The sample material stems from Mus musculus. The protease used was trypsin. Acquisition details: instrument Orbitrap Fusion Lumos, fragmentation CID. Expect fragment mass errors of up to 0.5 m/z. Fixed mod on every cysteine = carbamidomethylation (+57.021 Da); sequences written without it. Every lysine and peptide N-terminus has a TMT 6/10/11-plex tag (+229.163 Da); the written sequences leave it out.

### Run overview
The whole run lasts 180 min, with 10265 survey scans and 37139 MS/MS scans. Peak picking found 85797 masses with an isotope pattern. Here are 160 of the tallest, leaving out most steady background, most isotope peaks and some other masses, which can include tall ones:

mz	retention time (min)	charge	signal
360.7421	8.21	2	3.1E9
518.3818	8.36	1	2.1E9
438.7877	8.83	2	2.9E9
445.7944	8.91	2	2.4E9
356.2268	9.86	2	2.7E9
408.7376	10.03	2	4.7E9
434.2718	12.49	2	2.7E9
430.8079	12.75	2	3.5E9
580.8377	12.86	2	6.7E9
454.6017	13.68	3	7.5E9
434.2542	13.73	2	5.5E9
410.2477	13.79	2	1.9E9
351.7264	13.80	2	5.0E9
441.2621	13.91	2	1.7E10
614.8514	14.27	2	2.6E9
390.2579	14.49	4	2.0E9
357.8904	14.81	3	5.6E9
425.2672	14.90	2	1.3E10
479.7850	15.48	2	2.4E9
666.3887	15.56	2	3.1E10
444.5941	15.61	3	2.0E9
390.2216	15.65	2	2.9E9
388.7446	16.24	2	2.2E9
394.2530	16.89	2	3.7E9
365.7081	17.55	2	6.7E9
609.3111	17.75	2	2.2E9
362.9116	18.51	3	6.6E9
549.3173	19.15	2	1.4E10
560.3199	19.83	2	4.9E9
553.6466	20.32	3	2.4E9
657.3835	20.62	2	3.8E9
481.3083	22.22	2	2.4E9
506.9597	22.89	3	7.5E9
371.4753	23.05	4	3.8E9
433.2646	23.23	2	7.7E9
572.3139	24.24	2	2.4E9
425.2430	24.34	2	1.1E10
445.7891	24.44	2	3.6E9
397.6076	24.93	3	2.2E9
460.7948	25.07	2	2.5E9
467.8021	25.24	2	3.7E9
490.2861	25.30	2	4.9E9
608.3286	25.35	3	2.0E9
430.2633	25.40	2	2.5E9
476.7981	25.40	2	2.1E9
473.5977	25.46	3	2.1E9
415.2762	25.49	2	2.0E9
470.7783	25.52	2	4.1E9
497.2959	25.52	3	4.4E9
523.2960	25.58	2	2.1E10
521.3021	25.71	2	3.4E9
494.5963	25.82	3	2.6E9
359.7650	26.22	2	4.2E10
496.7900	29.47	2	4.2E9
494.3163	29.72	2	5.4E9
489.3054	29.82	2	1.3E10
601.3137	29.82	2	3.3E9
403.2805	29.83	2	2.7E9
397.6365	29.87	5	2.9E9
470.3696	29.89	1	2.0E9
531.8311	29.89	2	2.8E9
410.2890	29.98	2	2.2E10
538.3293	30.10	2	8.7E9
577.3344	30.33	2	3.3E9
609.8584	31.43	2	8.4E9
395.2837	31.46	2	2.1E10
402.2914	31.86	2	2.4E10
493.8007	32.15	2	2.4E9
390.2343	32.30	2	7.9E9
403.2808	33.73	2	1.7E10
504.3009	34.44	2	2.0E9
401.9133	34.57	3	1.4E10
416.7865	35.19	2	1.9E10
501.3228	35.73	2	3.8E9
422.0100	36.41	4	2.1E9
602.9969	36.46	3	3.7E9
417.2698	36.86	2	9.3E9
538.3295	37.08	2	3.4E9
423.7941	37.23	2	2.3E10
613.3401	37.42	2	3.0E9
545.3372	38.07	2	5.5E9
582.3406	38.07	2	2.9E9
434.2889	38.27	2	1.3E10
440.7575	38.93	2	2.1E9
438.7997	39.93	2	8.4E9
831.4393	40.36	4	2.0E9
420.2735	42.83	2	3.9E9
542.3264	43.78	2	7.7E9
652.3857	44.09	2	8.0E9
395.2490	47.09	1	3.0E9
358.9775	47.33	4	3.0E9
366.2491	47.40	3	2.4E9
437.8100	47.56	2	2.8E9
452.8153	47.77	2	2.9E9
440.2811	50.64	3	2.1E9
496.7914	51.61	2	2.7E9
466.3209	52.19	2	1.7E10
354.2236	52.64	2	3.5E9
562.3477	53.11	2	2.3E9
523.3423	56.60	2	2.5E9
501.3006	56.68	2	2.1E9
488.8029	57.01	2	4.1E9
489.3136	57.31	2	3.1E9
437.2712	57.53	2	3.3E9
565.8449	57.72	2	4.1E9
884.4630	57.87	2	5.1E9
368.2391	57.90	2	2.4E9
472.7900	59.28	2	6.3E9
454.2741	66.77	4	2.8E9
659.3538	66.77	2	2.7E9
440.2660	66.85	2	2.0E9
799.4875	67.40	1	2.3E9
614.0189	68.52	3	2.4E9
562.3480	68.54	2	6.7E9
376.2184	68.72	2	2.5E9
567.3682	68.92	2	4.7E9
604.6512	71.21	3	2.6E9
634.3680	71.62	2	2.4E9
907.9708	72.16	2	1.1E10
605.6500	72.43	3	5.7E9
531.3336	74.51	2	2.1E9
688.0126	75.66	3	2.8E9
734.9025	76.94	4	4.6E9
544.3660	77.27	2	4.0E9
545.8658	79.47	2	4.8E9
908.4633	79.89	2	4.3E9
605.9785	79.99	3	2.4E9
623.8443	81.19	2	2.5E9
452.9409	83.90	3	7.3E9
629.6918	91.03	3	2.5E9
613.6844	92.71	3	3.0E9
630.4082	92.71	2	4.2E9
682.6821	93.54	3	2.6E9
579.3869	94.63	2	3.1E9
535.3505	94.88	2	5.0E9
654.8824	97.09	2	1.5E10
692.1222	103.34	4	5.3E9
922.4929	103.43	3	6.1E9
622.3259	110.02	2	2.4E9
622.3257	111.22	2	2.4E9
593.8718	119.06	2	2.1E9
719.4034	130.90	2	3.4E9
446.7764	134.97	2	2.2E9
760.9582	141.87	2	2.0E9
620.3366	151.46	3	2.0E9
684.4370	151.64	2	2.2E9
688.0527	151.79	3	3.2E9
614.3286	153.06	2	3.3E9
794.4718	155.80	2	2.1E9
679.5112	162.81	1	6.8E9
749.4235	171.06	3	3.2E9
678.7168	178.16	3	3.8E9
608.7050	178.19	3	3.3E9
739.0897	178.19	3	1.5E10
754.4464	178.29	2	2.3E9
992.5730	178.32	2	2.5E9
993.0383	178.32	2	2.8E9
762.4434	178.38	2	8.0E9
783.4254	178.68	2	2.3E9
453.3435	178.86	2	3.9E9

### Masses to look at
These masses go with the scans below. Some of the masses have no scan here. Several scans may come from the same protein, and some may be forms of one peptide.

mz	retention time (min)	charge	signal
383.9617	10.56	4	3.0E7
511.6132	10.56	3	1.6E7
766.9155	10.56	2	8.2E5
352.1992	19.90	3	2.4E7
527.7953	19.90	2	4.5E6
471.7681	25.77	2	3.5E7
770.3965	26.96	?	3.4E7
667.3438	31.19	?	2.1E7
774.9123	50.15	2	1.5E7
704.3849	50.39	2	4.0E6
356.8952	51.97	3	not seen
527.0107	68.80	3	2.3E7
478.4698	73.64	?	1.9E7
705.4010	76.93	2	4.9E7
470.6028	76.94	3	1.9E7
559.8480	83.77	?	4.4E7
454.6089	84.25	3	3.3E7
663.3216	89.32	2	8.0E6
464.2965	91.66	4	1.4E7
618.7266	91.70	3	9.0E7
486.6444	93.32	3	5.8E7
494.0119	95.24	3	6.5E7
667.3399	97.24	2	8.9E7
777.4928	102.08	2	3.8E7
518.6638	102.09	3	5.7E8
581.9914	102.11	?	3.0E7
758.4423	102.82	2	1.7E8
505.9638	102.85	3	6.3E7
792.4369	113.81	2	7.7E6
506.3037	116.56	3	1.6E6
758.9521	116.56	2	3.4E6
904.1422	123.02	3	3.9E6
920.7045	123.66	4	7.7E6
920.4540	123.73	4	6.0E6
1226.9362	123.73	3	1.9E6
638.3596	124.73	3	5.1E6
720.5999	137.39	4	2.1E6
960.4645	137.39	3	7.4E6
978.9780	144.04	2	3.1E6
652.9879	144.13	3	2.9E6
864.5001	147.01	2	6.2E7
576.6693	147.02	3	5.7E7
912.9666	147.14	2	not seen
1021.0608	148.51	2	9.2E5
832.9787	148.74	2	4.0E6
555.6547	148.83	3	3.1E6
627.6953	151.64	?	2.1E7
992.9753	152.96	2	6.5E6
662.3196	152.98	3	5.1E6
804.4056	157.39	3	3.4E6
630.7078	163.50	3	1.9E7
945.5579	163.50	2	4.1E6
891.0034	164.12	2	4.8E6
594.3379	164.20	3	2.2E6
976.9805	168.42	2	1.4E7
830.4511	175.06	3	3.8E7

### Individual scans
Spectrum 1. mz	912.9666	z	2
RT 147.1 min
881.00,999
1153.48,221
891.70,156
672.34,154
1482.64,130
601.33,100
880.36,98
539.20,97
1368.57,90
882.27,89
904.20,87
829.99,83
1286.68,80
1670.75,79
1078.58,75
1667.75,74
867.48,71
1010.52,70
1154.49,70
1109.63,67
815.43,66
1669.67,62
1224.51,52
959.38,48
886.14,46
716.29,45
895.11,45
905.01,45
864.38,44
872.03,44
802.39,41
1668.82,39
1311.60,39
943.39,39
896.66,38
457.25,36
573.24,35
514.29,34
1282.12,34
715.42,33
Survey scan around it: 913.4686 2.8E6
Top hit: LNGSAPIQVCW[Dioxidation]YR (0.85)
Source protein: Titin (Ttn, A2ASS6)
Annotation: 457.25 [b2], 514.29 [b3], 539.20 [y3-NH3], 573.24 [a4], 601.33 [b4], 672.34 [b5], 716.29 [y4], 815.43 [y5], 864.38 [b7-H2O], 882.27 [b7], 904.20 [prec-H2O^2], 943.39 [y6], 1010.52 [b8], 1109.63 [b9], 1153.48 [y8], 1154.49 [y8 13C], 1224.51 [y9], 1311.60 [y10], 1368.57 [y11], 1482.64 [y12]

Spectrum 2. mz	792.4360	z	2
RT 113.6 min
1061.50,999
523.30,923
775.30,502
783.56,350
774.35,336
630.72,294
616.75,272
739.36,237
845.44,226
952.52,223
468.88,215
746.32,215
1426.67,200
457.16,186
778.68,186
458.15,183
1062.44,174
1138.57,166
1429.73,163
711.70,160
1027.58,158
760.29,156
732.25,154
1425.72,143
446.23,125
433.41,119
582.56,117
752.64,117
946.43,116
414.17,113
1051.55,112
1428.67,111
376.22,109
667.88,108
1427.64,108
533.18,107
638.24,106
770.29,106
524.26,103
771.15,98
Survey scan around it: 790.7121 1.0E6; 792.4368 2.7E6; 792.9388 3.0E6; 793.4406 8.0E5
Top hit: SESVNVTDFK (0.99)
Source protein: Nesprin-2 (Syne2, Q6ZWQ0)
Annotation: 376.22 [y1], 446.23 [b2], 523.30 [y2], 524.26 [y2 13C], 533.18 [b3], 638.24 [y3], 739.36 [y4], 746.32 [b5], 783.56 [prec-H2O^2], 845.44 [b6], 946.43 [b7], 952.52 [y6], 1051.55 [y7], 1061.50 [b8], 1062.44 [b8 13C], 1138.57 [y8]

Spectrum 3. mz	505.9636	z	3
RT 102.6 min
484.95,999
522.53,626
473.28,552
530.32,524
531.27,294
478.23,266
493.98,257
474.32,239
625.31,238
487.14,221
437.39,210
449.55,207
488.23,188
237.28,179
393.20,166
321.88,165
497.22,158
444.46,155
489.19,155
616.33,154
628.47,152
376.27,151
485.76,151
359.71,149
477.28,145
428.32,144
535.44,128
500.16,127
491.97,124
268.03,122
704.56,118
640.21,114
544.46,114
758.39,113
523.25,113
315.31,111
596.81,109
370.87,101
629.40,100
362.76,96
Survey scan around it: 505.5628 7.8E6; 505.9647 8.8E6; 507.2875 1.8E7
Top hit: DGQELTLGPK (0.90)
Source protein: Titin (Ttn, A2ASS6)
Annotation: 237.28 [y2^2], 376.27 [y1], 437.39 [b6^2], 473.28 [y2], 474.32 [y2 13C], 484.95 [b7-H2O^2 or y7-H2O^2], 493.98 [y7^2 or b7^2], 500.16 [prec-H2O^3], 522.53 [b8^2], 530.32 [y3 or b3]

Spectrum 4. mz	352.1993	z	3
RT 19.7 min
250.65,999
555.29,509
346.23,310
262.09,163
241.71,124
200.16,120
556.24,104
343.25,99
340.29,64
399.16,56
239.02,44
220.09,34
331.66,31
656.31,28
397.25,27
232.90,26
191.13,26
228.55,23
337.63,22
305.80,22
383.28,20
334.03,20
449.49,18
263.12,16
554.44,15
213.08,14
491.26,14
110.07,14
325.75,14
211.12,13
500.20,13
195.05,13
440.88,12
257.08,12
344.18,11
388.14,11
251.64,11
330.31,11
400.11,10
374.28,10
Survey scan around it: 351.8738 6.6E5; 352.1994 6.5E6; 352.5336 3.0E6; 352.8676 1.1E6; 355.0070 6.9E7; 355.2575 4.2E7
Top hit: IPDTHSR (0.98)
Source protein: Starch-binding domain-containing protein 1 (Stbd1, Q8C7E7)
Annotation: 241.71 [y4-H2O^2], 250.65 [y4^2], 262.09 [y2], 343.25 [b1], 346.23 [prec-H2O^3], 397.25 [b5^2], 399.16 [y3], 400.11 [y3 13C], 555.29 [b3], 556.24 [b3 13C], 656.31 [b4]

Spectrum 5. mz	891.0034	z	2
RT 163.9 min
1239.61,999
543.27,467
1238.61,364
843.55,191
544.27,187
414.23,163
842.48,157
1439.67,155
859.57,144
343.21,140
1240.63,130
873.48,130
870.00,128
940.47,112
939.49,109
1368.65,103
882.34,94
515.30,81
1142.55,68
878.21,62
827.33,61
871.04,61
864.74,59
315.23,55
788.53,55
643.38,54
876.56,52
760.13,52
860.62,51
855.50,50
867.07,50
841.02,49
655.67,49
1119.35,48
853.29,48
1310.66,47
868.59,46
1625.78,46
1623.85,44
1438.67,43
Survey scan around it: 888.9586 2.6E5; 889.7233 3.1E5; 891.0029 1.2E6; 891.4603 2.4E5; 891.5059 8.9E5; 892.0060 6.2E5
Top hit: LAEPPSDIQEIALR (0.90)
Source protein: Nesprin-2 (Syne2, Q6ZWQ0)
Annotation: 315.23 [a1], 343.21 [b1], 414.23 [b2], 515.30 [a3], 543.27 [b3], 544.27 [b3 13C], 842.48 [y7], 939.49 [b7], 940.47 [y8-NH3], 1238.61 [y11], 1438.67 [y13]

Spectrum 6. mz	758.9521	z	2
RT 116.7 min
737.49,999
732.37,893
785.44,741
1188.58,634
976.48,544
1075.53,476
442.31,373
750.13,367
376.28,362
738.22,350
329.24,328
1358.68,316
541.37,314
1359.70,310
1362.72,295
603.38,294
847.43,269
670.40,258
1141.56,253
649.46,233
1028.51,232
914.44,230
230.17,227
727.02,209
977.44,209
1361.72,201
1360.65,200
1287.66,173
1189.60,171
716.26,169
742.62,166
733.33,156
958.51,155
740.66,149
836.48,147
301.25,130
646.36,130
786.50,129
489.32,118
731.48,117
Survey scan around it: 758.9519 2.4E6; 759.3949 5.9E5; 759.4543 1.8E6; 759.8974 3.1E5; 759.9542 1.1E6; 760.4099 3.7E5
Top hit: VLVEDENIK (0.99)
Source protein: Titin (Ttn, A2ASS6)
Annotation: 301.25 [a1], 329.24 [b1], 376.28 [y1], 442.31 [b2], 489.32 [y2], 541.37 [b3], 603.38 [y3], 670.40 [b4], 732.37 [y4], 733.33 [y4 13C], 750.13 [prec-H2O^2], 785.44 [b5], 786.50 [b5 13C], 847.43 [y5], 914.44 [b6], 958.51 [y6-H2O], 976.48 [y6], 977.44 [y6 13C], 1028.51 [b7], 1075.53 [y7], 1141.56 [b8], 1188.58 [y8], 1189.60 [y8 13C]

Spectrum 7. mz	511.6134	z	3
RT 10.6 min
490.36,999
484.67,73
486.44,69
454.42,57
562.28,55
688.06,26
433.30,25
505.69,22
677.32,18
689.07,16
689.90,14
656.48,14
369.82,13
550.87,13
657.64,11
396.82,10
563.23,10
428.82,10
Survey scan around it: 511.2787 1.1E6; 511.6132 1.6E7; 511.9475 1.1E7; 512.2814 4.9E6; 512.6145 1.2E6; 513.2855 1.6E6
Top hit: RVSM[Oxidation]HDEGK (0.90)
Source protein: Titin (Ttn, A2ASS6)
Annotation: 433.30 [y2], 486.44 [b6^2], 505.69 [prec-H2O^3], 562.28 [y3], 563.23 [y3 13C]

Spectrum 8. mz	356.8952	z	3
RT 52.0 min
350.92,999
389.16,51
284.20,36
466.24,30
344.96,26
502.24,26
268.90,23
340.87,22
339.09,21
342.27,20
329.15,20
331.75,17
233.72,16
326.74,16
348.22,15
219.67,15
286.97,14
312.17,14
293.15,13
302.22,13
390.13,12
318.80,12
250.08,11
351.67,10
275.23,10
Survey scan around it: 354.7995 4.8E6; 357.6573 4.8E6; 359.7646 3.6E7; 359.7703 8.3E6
Top hit: VHTLTLR (0.90)
Source protein: Titin (Ttn, A2ASS6)
Annotation: 284.20 [b3^2], 340.87 [b4^2], 350.92 [prec-H2O^3], 389.16 [y3], 390.13 [y3 13C], 466.24 [b2], 502.24 [y4]

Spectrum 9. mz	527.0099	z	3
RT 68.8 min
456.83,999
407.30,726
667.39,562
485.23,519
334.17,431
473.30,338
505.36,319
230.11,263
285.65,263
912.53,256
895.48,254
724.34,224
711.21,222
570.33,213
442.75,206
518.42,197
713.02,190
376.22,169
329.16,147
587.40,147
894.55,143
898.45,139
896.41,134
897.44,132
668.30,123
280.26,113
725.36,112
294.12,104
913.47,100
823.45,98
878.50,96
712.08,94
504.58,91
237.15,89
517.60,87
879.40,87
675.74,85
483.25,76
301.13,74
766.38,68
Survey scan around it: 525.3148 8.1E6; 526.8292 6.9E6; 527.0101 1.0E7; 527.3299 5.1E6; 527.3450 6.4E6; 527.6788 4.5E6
Top hit: KPEVPPPK (0.99)
Source protein: Titin (Ttn, A2ASS6)
Annotation: 237.15 [y2^2], 285.65 [y3^2], 294.12 [b1^2], 334.17 [y4^2], 376.22 [y1], 407.30 [b3^2], 456.83 [b4^2], 473.30 [y2], 505.36 [b5^2], 570.33 [y3], 587.40 [b1], 667.39 [y4], 668.30 [y4 13C], 766.38 [y5], 878.50 [y6-NH3], 894.55 [b4-H2O], 895.48 [y6], 896.41 [y6 13C], 912.53 [b4], 913.47 [b4 13C]

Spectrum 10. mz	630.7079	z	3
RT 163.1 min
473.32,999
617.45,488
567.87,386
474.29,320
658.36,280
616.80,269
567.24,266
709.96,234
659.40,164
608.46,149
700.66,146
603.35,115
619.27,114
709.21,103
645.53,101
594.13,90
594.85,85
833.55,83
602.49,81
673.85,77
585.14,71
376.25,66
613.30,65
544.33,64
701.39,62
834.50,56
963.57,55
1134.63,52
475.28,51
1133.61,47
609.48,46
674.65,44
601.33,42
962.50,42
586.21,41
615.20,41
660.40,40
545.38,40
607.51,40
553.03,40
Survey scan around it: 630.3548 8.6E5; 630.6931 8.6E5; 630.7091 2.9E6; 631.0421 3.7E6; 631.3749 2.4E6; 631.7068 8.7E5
Top hit: YILTIENGVGQPK (0.99)
Source protein: Titin (Ttn, A2ASS6)
Annotation: 376.25 [y1], 473.32 [y2], 474.29 [y2 13C], 567.24 [b8^2], 616.80 [b9^2], 619.27 [b3], 645.53 [b10^2], 658.36 [y4], 700.66 [b11-H2O^2], 709.21 [b11^2], 833.55 [b5], 834.50 [b5 13C], 962.50 [b6], 1133.61 [b8]

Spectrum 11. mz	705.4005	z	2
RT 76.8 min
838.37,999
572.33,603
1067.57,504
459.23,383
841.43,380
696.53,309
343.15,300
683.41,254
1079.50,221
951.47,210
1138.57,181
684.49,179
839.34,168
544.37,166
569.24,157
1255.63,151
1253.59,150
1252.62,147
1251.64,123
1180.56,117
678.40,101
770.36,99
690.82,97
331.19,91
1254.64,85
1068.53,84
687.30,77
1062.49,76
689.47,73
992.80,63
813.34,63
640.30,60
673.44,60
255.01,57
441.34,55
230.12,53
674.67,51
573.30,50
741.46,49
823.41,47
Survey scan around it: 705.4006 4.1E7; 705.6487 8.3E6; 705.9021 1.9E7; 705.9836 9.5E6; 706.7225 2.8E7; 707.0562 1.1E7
Top hit: TQLPTAPEAPR (0.99)
Source protein: Titin (Ttn, A2ASS6)
Annotation: 255.01 [y2-NH3], 331.19 [b1], 343.15 [y3], 441.34 [b2-H2O], 459.23 [b2], 544.37 [a3], 569.24 [y5], 572.33 [b3], 573.30 [b3 13C], 640.30 [y6], 696.53 [prec-H2O^2], 741.46 [y7], 770.36 [b5], 823.41 [b6-H2O], 838.37 [y8], 839.34 [y8 13C], 841.43 [b6], 951.47 [y9], 1062.49 [y10-NH3], 1067.57 [b8], 1068.53 [b8 13C], 1079.50 [y10], 1138.57 [b9]

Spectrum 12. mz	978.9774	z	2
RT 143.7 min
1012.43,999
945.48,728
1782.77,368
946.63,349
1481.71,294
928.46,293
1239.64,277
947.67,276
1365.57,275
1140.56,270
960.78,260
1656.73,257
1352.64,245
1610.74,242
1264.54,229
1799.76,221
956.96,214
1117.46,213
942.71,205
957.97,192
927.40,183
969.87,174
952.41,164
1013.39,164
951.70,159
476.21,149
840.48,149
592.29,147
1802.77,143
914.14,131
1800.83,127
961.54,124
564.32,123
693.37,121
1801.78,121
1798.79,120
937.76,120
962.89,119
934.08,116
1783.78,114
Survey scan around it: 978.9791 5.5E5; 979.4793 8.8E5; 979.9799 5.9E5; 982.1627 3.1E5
Top hit: ATW[Trp->Kynurenin]TFGDQVLEEGDR (0.85)
Source protein: Titin (Ttn, A2ASS6)
Annotation: 476.21 [y4], 564.32 [a3], 592.29 [b3], 693.37 [b4], 840.48 [b5], 927.40 [y8-H2O], 928.46 [y8-NH3], 945.48 [y8], 946.63 [y8 13C], 969.87 [prec-H2O^2], 1012.43 [b7], 1013.39 [b7 13C], 1117.46 [y10], 1140.56 [b8], 1239.64 [b9], 1264.54 [y11], 1352.64 [b10], 1365.57 [y12], 1481.71 [b11], 1610.74 [b12], 1656.73 [y14], 1782.77 [b14], 1783.78 [b14 13C]

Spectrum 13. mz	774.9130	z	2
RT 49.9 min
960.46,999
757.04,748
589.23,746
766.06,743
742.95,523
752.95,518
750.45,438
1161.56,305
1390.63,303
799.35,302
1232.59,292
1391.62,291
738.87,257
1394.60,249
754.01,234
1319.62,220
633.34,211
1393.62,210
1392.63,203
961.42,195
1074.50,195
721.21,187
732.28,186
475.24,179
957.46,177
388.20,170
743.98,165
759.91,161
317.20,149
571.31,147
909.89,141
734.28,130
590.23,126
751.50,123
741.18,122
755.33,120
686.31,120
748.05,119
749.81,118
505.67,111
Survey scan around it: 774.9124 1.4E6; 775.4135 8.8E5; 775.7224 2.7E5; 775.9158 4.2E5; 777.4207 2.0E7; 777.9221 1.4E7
Top hit: SASNPLGTASSTAR (0.99)
Source protein: Titin (Ttn, A2ASS6)
Annotation: 317.20 [b1], 388.20 [b2], 475.24 [b3], 571.31 [b4-H2O], 589.23 [b4], 590.23 [b4 13C], 686.31 [b5], 732.28 [y8-H2O], 750.45 [y8], 751.50 [y8 13C], 766.06 [prec-H2O^2], 799.35 [b6], 957.46 [b8], 960.46 [y10], 961.42 [y10 13C], 1074.50 [y11], 1161.56 [y12], 1232.59 [y13]

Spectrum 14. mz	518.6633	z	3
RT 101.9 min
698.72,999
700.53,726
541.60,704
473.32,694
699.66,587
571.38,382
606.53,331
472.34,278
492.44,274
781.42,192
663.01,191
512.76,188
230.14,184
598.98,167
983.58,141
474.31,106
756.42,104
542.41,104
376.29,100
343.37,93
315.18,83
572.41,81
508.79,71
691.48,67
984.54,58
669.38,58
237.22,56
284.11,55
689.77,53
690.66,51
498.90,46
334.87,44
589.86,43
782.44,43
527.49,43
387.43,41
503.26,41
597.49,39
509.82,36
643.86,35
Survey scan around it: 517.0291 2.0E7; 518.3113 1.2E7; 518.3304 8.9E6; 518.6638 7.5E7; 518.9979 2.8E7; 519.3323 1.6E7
Top hit: IEVPISGRPK (0.99)
Source protein: Titin (Ttn, A2ASS6)
Annotation: 237.22 [y2^2], 315.18 [y3^2 or a1], 343.37 [b1], 376.29 [y1], 387.43 [y5^2], 472.34 [b2], 473.32 [y2], 474.31 [y2 13C], 492.44 [y7^2], 512.76 [prec-H2O^3], 541.60 [b8^2], 571.38 [b3], 572.41 [b3 13C], 589.86 [b9^2], 597.49 [y9-H2O^2], 606.53 [y9^2], 669.38 [y4-NH3], 756.42 [y5-NH3], 781.42 [b5], 782.44 [b5 13C], 983.58 [y7], 984.54 [y7 13C]

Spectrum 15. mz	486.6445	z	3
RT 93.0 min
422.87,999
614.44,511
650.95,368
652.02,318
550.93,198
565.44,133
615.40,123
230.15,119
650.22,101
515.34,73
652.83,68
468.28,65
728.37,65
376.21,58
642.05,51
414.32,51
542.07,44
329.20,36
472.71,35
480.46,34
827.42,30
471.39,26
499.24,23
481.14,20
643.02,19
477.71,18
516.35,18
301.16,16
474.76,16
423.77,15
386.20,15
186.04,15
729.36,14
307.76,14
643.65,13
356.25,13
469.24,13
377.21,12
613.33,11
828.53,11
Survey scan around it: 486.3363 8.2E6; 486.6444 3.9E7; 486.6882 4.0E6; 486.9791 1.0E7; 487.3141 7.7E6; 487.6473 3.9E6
Top hit: VGIDNVVRK (0.99)
Source protein: Titin (Ttn, A2ASS6)
Annotation: 329.20 [b1], 376.21 [y1], 377.21 [y1 13C], 422.87 [y5^2], 480.46 [y6^2], 499.24 [b3], 515.34 [y2-NH3], 516.35 [y2-NH3 13C], 542.07 [b8^2], 565.44 [y8^2], 614.44 [b4], 615.40 [b4 13C], 728.37 [b5], 729.36 [b5 13C], 827.42 [b6], 828.53 [b6 13C]

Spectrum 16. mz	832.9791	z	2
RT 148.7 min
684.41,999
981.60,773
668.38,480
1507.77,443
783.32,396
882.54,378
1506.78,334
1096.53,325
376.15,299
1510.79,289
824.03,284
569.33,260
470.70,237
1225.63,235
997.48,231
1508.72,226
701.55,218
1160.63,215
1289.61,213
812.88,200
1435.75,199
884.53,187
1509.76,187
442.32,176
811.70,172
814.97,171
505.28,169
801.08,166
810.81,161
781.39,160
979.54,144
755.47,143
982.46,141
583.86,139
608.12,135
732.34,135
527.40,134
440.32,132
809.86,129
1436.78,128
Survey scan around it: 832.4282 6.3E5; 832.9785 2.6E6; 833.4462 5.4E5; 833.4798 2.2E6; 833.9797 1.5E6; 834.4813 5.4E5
Top hit: PIEDVTIYEK (0.99)
Source protein: Titin (Ttn, A2ASS6)
Annotation: 376.15 [y1], 440.32 [b2], 505.28 [y2], 569.33 [b3], 668.38 [y3], 684.41 [b4], 755.47 [a5], 781.39 [y4], 783.32 [b5], 824.03 [prec-H2O^2], 882.54 [y5], 884.53 [b6], 979.54 [b7-H2O], 981.60 [y6], 982.46 [y6 13C], 997.48 [b7], 1096.53 [y7], 1160.63 [b8], 1225.63 [y8], 1289.61 [b9]

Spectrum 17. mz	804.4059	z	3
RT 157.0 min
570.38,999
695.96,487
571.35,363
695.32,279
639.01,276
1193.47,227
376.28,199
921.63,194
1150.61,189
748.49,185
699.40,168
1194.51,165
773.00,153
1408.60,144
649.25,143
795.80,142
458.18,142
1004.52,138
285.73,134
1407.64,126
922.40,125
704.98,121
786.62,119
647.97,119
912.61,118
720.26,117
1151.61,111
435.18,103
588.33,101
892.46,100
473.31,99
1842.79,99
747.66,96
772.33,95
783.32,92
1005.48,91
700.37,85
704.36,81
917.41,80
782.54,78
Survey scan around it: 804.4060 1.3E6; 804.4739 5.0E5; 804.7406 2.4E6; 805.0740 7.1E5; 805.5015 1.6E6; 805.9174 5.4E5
Top hit: M[Oxidation]DEVTADSVTLSW[Dioxidation]EPPK (0.90)
Source protein: Titin (Ttn, A2ASS6)
Annotation: 285.73 [y3^2], 376.28 [y1], 473.31 [y2], 570.38 [y3], 571.35 [y3 13C], 588.33 [b9-H2O^2], 639.01 [b10-H2O^2], 647.97 [b10^2], 695.32 [b11-H2O^2], 699.40 [y4], 700.37 [y4 13C], 704.36 [b11^2], 720.26 [b4], 747.66 [b12^2], 795.80 [y12^2], 892.46 [b6], 912.61 [b14-H2O^2], 917.41 [y5], 921.63 [b14^2], 1004.52 [y6], 1005.48 [y6 13C], 1193.47 [b9], 1194.51 [b9 13C], 1407.64 [b11]

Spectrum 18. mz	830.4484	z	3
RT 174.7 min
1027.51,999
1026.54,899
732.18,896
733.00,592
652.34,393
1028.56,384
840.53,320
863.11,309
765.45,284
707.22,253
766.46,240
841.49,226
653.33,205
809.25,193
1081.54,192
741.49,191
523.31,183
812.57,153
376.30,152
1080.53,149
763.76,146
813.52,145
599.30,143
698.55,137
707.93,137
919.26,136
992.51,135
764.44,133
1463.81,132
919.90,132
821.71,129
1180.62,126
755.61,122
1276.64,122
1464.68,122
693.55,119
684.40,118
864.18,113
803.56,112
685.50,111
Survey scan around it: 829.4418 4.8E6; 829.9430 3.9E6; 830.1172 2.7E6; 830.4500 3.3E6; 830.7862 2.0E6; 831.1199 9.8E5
Top hit: AVNVAGVGEPGEVTDVIEM[Oxidation]K via the M+1 peak (0.45)
Source protein: Titin (Ttn, A2ASS6), if the peptide is right
Annotation: 376.30 [y1], 523.31 [y2], 652.34 [y3], 653.33 [y3 13C], 684.40 [b5], 732.18 [y11^2], 741.49 [b6], 755.61 [b14^2], 765.45 [y4], 812.57 [a7], 840.53 [b7], 919.26 [b17^2], 1026.54 [b9], 1080.53 [y7], 1180.62 [b11]

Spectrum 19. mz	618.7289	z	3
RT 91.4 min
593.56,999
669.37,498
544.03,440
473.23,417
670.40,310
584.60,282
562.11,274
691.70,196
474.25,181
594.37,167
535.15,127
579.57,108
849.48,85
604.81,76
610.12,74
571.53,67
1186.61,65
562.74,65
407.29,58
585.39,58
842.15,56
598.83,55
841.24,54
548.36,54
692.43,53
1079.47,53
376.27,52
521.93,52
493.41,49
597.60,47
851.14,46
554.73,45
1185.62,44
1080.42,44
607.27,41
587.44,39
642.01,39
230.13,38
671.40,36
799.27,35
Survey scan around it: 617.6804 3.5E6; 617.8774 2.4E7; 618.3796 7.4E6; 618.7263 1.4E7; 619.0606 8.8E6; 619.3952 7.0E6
Top hit: KPEATTVPVPK (0.95)
Source protein: Titin (Ttn, A2ASS6)
Annotation: 376.27 [y1], 407.29 [b3^2], 473.23 [y2], 474.25 [y2 13C], 493.41 [b5^2], 535.15 [b6-H2O^2], 544.03 [b6^2], 584.60 [b7-H2O^2], 587.44 [b1], 593.56 [b7^2], 642.01 [b8^2], 669.37 [y4], 691.70 [b9^2], 1185.62 [b7]

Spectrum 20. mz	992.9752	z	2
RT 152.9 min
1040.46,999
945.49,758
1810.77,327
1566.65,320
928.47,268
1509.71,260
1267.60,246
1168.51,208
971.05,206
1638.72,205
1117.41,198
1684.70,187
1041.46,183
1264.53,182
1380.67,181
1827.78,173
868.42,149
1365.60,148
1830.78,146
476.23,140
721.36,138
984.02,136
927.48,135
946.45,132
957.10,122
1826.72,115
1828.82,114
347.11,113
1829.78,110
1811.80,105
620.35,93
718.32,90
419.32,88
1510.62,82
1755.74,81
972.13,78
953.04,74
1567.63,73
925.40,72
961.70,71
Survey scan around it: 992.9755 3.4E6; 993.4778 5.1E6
Against scan 12, this peptide measures about 28.00 Da heavier. The peaks in common include that scan's y4, y8, y10, y11 and y12. Moved by the same mass: that scan's b3 to 620.35, b4 to 721.36, b5 to 868.42, b7 to 1040.46, b8 to 1168.51.
Top hit: ATW[Dioxidation]TFGDQVLEEGDR (0.90)
Source protein: Titin (Ttn, A2ASS6)
Annotation: 347.11 [y3], 476.23 [y4], 620.35 [b3], 718.32 [y6], 721.36 [b4], 868.42 [b5], 925.40 [b6], 927.48 [y8-H2O], 928.47 [y8-NH3], 945.49 [y8], 946.45 [y8 13C], 984.02 [prec-H2O^2], 1040.46 [b7], 1041.46 [b7 13C], 1117.41 [y10], 1168.51 [b8], 1264.53 [y11], 1267.60 [b9], 1365.60 [y12], 1380.67 [b10], 1509.71 [b11], 1510.62 [b11 13C], 1566.65 [y13-NH3], 1567.63 [y13-NH3 13C], 1638.72 [b12], 1684.70 [y14], 1810.77 [b14], 1811.80 [b14 13C]

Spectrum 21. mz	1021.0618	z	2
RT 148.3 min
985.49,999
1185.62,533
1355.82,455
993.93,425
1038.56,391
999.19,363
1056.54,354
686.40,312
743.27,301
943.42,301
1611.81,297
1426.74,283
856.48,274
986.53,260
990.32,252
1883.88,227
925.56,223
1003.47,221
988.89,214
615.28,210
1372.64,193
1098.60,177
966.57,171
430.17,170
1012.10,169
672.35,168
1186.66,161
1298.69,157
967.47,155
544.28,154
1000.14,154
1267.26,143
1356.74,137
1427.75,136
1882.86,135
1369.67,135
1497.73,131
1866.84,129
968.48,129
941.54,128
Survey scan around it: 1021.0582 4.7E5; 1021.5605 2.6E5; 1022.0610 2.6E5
Top hit: AENAAGLSLPSETSPLVR (0.99)
Source protein: Titin (Ttn, A2ASS6)
Annotation: 430.17 [b2], 544.28 [b3], 615.28 [b4], 672.35 [y6], 686.40 [b5], 743.27 [b6], 856.48 [b7], 925.56 [b8-H2O], 943.42 [b8], 985.49 [y9], 986.53 [y9 13C], 1012.10 [prec-H2O^2], 1038.56 [b9-H2O], 1056.54 [b9], 1098.60 [y10], 1185.62 [y11], 1186.66 [y11 13C], 1298.69 [y12], 1355.82 [y13], 1356.74 [y13 13C], 1369.67 [b12], 1426.74 [y14], 1427.75 [y14 13C], 1497.73 [y15], 1611.81 [y16], 1866.84 [b17]

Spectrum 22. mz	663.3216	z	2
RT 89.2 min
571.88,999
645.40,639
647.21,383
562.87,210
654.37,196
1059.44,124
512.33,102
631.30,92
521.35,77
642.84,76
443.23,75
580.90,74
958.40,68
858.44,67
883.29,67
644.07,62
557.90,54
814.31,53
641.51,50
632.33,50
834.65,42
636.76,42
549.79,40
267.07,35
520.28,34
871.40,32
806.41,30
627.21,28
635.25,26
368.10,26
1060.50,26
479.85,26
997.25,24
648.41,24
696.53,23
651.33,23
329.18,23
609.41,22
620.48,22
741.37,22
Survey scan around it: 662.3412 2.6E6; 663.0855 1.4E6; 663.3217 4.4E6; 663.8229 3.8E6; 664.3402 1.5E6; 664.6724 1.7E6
Top hit: VNPNCGSTTF (0.99)
Source protein: Titin (Ttn, A2ASS6)
Annotation: 267.07 [y2], 329.18 [b1], 368.10 [y3], 443.23 [b2], 512.33 [a3], 814.31 [b5], 871.40 [b6], 883.29 [y8], 958.40 [b7], 1059.44 [b8], 1060.50 [b8 13C]

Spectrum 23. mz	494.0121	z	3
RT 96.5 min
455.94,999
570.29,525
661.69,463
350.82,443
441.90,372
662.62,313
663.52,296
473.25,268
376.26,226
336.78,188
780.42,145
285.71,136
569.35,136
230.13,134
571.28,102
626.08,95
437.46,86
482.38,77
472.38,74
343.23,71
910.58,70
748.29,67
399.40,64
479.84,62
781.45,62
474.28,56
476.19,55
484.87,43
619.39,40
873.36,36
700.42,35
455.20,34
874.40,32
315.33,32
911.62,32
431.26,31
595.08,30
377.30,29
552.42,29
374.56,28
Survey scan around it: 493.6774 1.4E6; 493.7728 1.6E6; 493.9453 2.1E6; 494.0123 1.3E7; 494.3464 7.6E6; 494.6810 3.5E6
Top hit: LKPLPPK (0.99)
Source protein: Titin (Ttn, A2ASS6)
Annotation: 285.71 [y3^2], 343.23 [b1], 350.82 [b2^2], 376.26 [y1], 377.30 [y1 13C], 399.40 [b3^2], 455.94 [b4^2], 473.25 [y2], 474.28 [y2 13C], 569.35 [y6^2], 570.29 [y3], 571.28 [y3 13C], 700.42 [b2], 780.42 [y5], 781.45 [y5 13C], 910.58 [b4], 911.62 [b4 13C]

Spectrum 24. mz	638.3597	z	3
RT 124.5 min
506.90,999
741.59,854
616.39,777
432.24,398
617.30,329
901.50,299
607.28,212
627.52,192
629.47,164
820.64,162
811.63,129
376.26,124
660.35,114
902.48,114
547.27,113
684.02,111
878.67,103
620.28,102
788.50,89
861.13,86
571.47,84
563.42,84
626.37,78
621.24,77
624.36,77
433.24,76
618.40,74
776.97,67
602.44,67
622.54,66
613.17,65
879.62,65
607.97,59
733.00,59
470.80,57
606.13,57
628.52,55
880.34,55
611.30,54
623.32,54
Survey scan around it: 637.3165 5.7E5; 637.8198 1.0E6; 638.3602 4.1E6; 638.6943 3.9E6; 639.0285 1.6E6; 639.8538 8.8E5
Top hit: DRIVSPDLQLDASVR (0.99)
Source protein: Titin (Ttn, A2ASS6)
Annotation: 432.24 [y4], 433.24 [y4 13C], 506.90 [b7^2], 547.27 [y5], 563.42 [b8^2], 627.52 [b9^2], 660.35 [y6], 684.02 [b10^2], 741.59 [b11^2], 776.97 [b12^2], 788.50 [y7], 811.63 [b13-H2O^2], 820.64 [b13^2], 861.13 [b14-H2O^2], 901.50 [y8], 902.48 [y8 13C]

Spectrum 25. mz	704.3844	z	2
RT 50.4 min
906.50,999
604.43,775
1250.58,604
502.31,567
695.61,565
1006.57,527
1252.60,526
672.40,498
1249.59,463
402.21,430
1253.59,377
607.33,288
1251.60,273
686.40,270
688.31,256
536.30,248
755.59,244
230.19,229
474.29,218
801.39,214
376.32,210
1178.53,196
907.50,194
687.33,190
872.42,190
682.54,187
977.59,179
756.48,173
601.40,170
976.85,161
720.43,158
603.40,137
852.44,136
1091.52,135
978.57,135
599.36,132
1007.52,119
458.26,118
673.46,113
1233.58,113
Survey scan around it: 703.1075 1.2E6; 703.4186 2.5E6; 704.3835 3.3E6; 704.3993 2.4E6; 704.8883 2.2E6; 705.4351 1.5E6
Top hit: GDGTQLACK (0.99)
Source protein: Titin (Ttn, A2ASS6)
Annotation: 376.32 [y1], 402.21 [b2], 536.30 [y2], 607.33 [y3], 688.31 [b5], 695.61 [prec-H2O^2], 720.43 [y4], 801.39 [b6], 872.42 [b7], 1006.57 [y7], 1007.52 [y7 13C]

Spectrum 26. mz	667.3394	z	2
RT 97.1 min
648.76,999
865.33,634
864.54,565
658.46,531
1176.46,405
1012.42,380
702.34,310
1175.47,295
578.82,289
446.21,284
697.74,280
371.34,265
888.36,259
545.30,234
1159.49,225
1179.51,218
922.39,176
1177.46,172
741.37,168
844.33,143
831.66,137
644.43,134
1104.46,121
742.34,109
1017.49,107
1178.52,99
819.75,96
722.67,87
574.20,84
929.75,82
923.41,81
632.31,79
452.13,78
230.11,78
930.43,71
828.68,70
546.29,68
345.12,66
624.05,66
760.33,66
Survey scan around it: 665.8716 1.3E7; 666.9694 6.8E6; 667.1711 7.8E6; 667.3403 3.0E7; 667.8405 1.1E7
Top hit: SEQQYFFR (0.99)
Source protein: Titin (Ttn, A2ASS6)
Annotation: 446.21 [b2], 452.13 [y3-NH3], 574.20 [b3], 632.31 [y4], 658.46 [prec-H2O^2], 702.34 [b4], 760.33 [y5], 865.33 [b5], 888.36 [y6], 1012.42 [b6], 1017.49 [y7], 1159.49 [b7]

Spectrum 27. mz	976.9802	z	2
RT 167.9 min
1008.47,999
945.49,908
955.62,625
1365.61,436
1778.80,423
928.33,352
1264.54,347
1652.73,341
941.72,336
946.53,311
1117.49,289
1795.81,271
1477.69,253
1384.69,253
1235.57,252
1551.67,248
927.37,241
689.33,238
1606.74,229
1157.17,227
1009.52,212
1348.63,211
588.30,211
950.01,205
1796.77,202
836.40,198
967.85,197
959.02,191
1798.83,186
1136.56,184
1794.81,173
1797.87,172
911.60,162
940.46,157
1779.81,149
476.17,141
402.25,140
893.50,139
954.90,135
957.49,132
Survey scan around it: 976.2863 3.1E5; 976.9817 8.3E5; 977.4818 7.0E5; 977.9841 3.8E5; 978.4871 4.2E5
Compared with scan 12, the neutral mass is about 3.99 Da lighter. The peaks in common include that scan's y4, y8, y10, y11 and y12. Shifted by that mass: that scan's b3 to 588.30, b4 to 689.33, b5 to 836.40, b7 to 1008.47, b8 to 1136.56.
Top hit: ATWTFGDQVLEEGDR (0.99)
Source protein: Titin (Ttn, A2ASS6)
Annotation: 402.25 [b2], 476.17 [y4], 588.30 [b3], 689.33 [b4], 836.40 [b5], 893.50 [b6], 927.37 [y8-H2O], 945.49 [y8], 946.53 [y8 13C], 967.85 [prec-H2O^2], 1008.47 [b7], 1009.52 [b7 13C], 1117.49 [y10], 1136.56 [b8], 1235.57 [b9], 1264.54 [y11], 1348.63 [b10], 1365.61 [y12], 1477.69 [b11], 1551.67 [y13], 1606.74 [b12], 1652.73 [y14], 1778.80 [b14], 1779.81 [b14 13C]

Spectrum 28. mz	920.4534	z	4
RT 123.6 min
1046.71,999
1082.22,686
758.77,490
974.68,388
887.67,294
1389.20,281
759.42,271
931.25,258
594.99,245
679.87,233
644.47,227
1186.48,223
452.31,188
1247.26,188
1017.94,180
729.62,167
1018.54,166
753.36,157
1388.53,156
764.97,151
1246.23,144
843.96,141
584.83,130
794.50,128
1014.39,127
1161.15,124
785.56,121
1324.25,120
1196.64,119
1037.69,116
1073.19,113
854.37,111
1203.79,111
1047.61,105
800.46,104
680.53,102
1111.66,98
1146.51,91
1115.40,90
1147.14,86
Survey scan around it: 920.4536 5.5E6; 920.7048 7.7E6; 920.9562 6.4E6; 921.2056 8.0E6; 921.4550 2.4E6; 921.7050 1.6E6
Top hit: DSGTYTCTASNEAGSSSSSAAVAVREPPSFVK (0.99)
Source protein: Titin (Ttn, A2ASS6)
Annotation: 452.31 [y6^2], 594.99 [y8^2], 679.87 [y10^2], 729.62 [y11^2], 753.36 [b5], 758.77 [b12^2 or y21-H2O^3], 764.97 [y21^3 or y12^2], 794.50 [b13^2], 800.46 [y13^2], 843.96 [y14^2], 854.37 [b6], 887.67 [y15^2], 931.25 [y16^2], 974.68 [y17^2], 1014.39 [b7], 1017.94 [y18^2], 1037.69 [y19-H2O^2], 1046.71 [y19^2], 1073.19 [y20-H2O^2], 1082.22 [y20^2], 1111.66 [b21^2], 1115.40 [b8], 1146.51 [y21^2], 1161.15 [b22^2], 1186.48 [b9], 1196.64 [b23^2], 1203.79 [y22^2], 1246.23 [b24^2], 1247.26 [y23^2], 1324.25 [b25^2 or y25-H2O^2], 1388.53 [b26^2]

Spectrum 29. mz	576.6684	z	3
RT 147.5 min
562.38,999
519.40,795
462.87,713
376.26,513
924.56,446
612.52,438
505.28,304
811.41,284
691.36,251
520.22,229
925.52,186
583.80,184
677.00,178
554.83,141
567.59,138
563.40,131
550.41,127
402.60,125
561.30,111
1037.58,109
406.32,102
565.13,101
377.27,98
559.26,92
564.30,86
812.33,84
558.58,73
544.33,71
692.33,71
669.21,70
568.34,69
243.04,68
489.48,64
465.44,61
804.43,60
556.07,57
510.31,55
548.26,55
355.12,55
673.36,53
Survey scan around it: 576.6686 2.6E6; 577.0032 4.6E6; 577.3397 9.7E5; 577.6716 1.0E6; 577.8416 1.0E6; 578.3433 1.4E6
Top hit: PQNLEILEGEK (0.99)
Source protein: Titin (Ttn, A2ASS6)
Annotation: 376.26 [y1], 377.27 [y1 13C], 402.60 [y5^2], 406.32 [b5^2], 462.87 [b6^2], 505.28 [y2], 510.31 [b7-H2O^2], 519.40 [b7^2], 544.33 [y3-H2O], 562.38 [y3], 563.40 [y3 13C], 583.80 [b8^2], 612.52 [b9^2], 673.36 [y4-H2O], 677.00 [b10^2], 691.36 [y4], 804.43 [y5], 811.41 [b5], 812.33 [b5 13C], 924.56 [b6], 925.52 [b6 13C], 1037.58 [b7]

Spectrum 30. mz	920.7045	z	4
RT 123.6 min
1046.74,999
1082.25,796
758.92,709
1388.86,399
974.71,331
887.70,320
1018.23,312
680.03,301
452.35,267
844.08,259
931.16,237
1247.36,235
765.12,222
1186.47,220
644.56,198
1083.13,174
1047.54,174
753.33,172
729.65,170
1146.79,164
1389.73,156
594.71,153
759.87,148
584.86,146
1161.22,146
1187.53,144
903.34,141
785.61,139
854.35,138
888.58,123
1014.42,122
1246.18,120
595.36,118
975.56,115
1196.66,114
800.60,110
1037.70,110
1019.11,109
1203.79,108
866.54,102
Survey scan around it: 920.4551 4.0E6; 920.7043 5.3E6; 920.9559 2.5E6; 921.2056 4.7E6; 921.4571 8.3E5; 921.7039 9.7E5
Top hit: DSGTYTCTASNEAGSSSSSAAVAVREPPSFVK via the M+1 peak (0.99)
Source protein: Titin (Ttn, A2ASS6)
Annotation: 452.35 [y6^2], 680.03 [y10^2], 729.65 [y11^2], 753.33 [b5], 758.92 [b12^2 or y21-H2O^3], 765.12 [y12^2 or y21^3], 800.60 [y13^2], 844.08 [y14^2], 854.35 [b6], 866.54 [b15^2], 887.70 [y15^2], 903.34 [y6], 931.16 [y16^2], 974.71 [y17^2], 1014.42 [b7], 1018.23 [y18^2], 1037.70 [y19-H2O^2], 1046.74 [y19^2], 1082.25 [y20^2], 1146.79 [y21^2], 1161.22 [b22^2], 1186.47 [b9], 1187.53 [b9 13C], 1196.66 [b23^2], 1203.79 [y22^2], 1246.18 [b24^2], 1247.36 [y23^2], 1388.86 [b26^2]

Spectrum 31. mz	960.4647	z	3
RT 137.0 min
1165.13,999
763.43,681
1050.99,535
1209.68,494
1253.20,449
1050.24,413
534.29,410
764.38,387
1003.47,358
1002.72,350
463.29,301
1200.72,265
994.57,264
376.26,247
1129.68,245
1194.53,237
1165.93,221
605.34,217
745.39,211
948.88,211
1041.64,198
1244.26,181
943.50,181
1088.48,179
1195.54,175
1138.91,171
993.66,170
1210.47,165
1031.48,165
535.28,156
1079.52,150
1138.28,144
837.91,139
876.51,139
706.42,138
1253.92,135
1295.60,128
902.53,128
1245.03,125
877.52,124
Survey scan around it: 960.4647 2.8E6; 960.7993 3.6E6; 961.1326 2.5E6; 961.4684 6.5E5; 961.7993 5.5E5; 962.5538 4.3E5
Top hit: VSINDSGEYTCM[Oxidation]AENSIGTAASK (0.99)
Source protein: Titin (Ttn, A2ASS6)
Annotation: 376.26 [y1], 463.29 [y2], 534.29 [y3], 535.28 [y3 13C], 605.34 [y4], 706.42 [y5], 745.39 [y6-H2O], 763.43 [y6], 764.38 [y6 13C], 876.51 [y7], 902.53 [b7], 993.66 [b16-H2O^2], 1002.72 [b16^2], 1003.47 [a8], 1031.48 [b8], 1050.24 [b17-H2O^2], 1138.28 [b19^2], 1194.53 [b9], 1195.54 [b9 13C], 1295.60 [b10]

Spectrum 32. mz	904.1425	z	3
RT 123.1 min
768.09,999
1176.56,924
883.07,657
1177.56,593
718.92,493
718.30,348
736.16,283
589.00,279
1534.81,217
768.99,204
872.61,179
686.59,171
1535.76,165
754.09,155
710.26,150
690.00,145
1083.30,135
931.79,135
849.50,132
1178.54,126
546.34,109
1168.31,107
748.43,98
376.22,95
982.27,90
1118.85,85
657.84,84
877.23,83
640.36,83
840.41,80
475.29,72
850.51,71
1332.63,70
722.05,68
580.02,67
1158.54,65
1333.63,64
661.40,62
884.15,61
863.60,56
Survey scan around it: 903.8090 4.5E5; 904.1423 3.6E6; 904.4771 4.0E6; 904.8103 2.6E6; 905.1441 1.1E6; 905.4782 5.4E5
Top hit: RVM[Oxidation]AENEFGVGVPTETSDAVK (0.99)
Source protein: Titin (Ttn, A2ASS6)
Annotation: 376.22 [y1], 475.29 [y2], 546.34 [y3], 589.00 [y9^2], 640.36 [b9^2], 657.84 [y11-H2O^2], 661.40 [y4], 690.00 [b10^2], 718.30 [b11^2], 748.43 [y5], 768.09 [b12^2], 849.50 [y6], 850.51 [y6 13C], 883.07 [y15^2], 931.79 [b15^2], 982.27 [b16^2], 1083.30 [b18^2], 1118.85 [b19^2], 1158.54 [y9-H2O], 1168.31 [b20^2], 1176.56 [y9], 1177.56 [y9 13C], 1332.63 [y11], 1333.63 [y11 13C], 1534.81 [b12], 1535.76 [b12 13C]

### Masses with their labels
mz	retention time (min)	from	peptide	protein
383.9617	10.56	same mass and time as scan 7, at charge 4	RVSM[Oxidation]HDEGK	Ttn
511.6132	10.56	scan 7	RVSM[Oxidation]HDEGK	Ttn
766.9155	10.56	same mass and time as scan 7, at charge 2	RVSM[Oxidation]HDEGK	Ttn
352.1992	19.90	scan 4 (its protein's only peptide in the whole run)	IPDTHSR	Stbd1 (rests on one peptide)
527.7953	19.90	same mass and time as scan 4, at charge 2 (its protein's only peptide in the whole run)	IPDTHSR	Stbd1 (rests on one peptide)
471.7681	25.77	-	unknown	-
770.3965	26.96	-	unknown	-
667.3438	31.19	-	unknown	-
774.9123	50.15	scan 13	SASNPLGTASSTAR	Ttn
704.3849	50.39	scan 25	GDGTQLACK	Ttn
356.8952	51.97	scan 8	VHTLTLR	Ttn
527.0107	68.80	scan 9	KPEVPPPK	Ttn
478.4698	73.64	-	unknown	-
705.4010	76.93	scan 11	TQLPTAPEAPR	Ttn
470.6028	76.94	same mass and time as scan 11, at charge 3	TQLPTAPEAPR	Ttn
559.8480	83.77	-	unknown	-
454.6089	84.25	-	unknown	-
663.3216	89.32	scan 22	VNPNCGSTTF	Ttn
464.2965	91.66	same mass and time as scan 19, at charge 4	KPEATTVPVPK	Ttn
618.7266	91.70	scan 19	KPEATTVPVPK	Ttn
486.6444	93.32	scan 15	VGIDNVVRK	Ttn
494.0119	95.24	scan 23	LKPLPPK	Ttn
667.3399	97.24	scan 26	SEQQYFFR	Ttn
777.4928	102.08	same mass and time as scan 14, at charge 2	IEVPISGRPK	Ttn
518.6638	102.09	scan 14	IEVPISGRPK	Ttn
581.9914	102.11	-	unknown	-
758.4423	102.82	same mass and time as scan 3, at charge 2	DGQELTLGPK	Ttn
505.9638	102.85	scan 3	DGQELTLGPK	Ttn
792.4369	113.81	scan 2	SESVNVTDFK	Syne2
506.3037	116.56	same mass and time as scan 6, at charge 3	VLVEDENIK	Ttn
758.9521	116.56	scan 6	VLVEDENIK	Ttn
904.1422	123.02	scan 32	RVM[Oxidation]AENEFGVGVPTETSDAVK	Ttn
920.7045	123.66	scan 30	DSGTYTCTASNEAGSSSSSAAVAVREPPSFVK via the M+1 peak	Ttn
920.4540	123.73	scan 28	DSGTYTCTASNEAGSSSSSAAVAVREPPSFVK	Ttn
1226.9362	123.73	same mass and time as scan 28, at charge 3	DSGTYTCTASNEAGSSSSSAAVAVREPPSFVK	Ttn
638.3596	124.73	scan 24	DRIVSPDLQLDASVR	Ttn
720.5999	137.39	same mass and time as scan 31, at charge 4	VSINDSGEYTCM[Oxidation]AENSIGTAASK	Ttn
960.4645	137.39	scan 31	VSINDSGEYTCM[Oxidation]AENSIGTAASK	Ttn
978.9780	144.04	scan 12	ATW[Trp->Kynurenin]TFGDQVLEEGDR	Ttn
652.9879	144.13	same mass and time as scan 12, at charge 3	ATW[Trp->Kynurenin]TFGDQVLEEGDR	Ttn
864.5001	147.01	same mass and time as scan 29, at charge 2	PQNLEILEGEK	Ttn
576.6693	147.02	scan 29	PQNLEILEGEK	Ttn
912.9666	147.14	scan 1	LNGSAPIQVCW[Dioxidation]YR	Ttn
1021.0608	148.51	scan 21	AENAAGLSLPSETSPLVR	Ttn
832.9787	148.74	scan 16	PIEDVTIYEK	Ttn
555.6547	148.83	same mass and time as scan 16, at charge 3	PIEDVTIYEK	Ttn
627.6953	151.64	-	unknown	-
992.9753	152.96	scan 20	ATW[Dioxidation]TFGDQVLEEGDR	Ttn
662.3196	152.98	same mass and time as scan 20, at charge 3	ATW[Dioxidation]TFGDQVLEEGDR	Ttn
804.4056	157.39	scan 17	M[Oxidation]DEVTADSVTLSW[Dioxidation]EPPK	Ttn
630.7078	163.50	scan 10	YILTIENGVGQPK	Ttn
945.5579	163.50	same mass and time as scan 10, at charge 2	YILTIENGVGQPK	Ttn
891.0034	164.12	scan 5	LAEPPSDIQEIALR	Syne2
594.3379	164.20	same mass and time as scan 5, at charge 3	LAEPPSDIQEIALR	Syne2
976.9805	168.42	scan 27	ATWTFGDQVLEEGDR	Ttn
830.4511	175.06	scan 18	AVNVAGVGEPGEVTDVIEM[Oxidation]K via the M+1 peak (only a guess)	Ttn, if the peptide is right

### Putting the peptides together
- Scans 1, 3, 6, 7, 8, 9, 10, 11, 12, 13, 14, 15, 16, 17, 19, 20, 21, 22, 23, 24, 25, 26, 27, 28, 29, 30, 31 and 32: 25 peptides of Titin (Ttn, A2ASS6). These scans cover residues 2253-2261, 4598-4629, 5202-5210, 5503-5512, 7029-7051, 7086-7098, 7136-7149, 10705-10711, 11450-11457, 11587-11597, 11947-11957, 13191-13200, 13762-13770, 14038-14044, 14347-14357, 15215-15229, 17750-17759, 17766-17773, 18306-18320, 20432-20440, 24039-24055, 25038-25047, 25977-25997, 27848-27865 and 29131-29143 of its 35213 residues. Scan 18 may belong here too.
- Scans 2 and 5: 2 peptides of Nesprin-2 (Syne2, Q6ZWQ0). These scans cover residues 200-209 and 6564-6577 of its 6874 residues.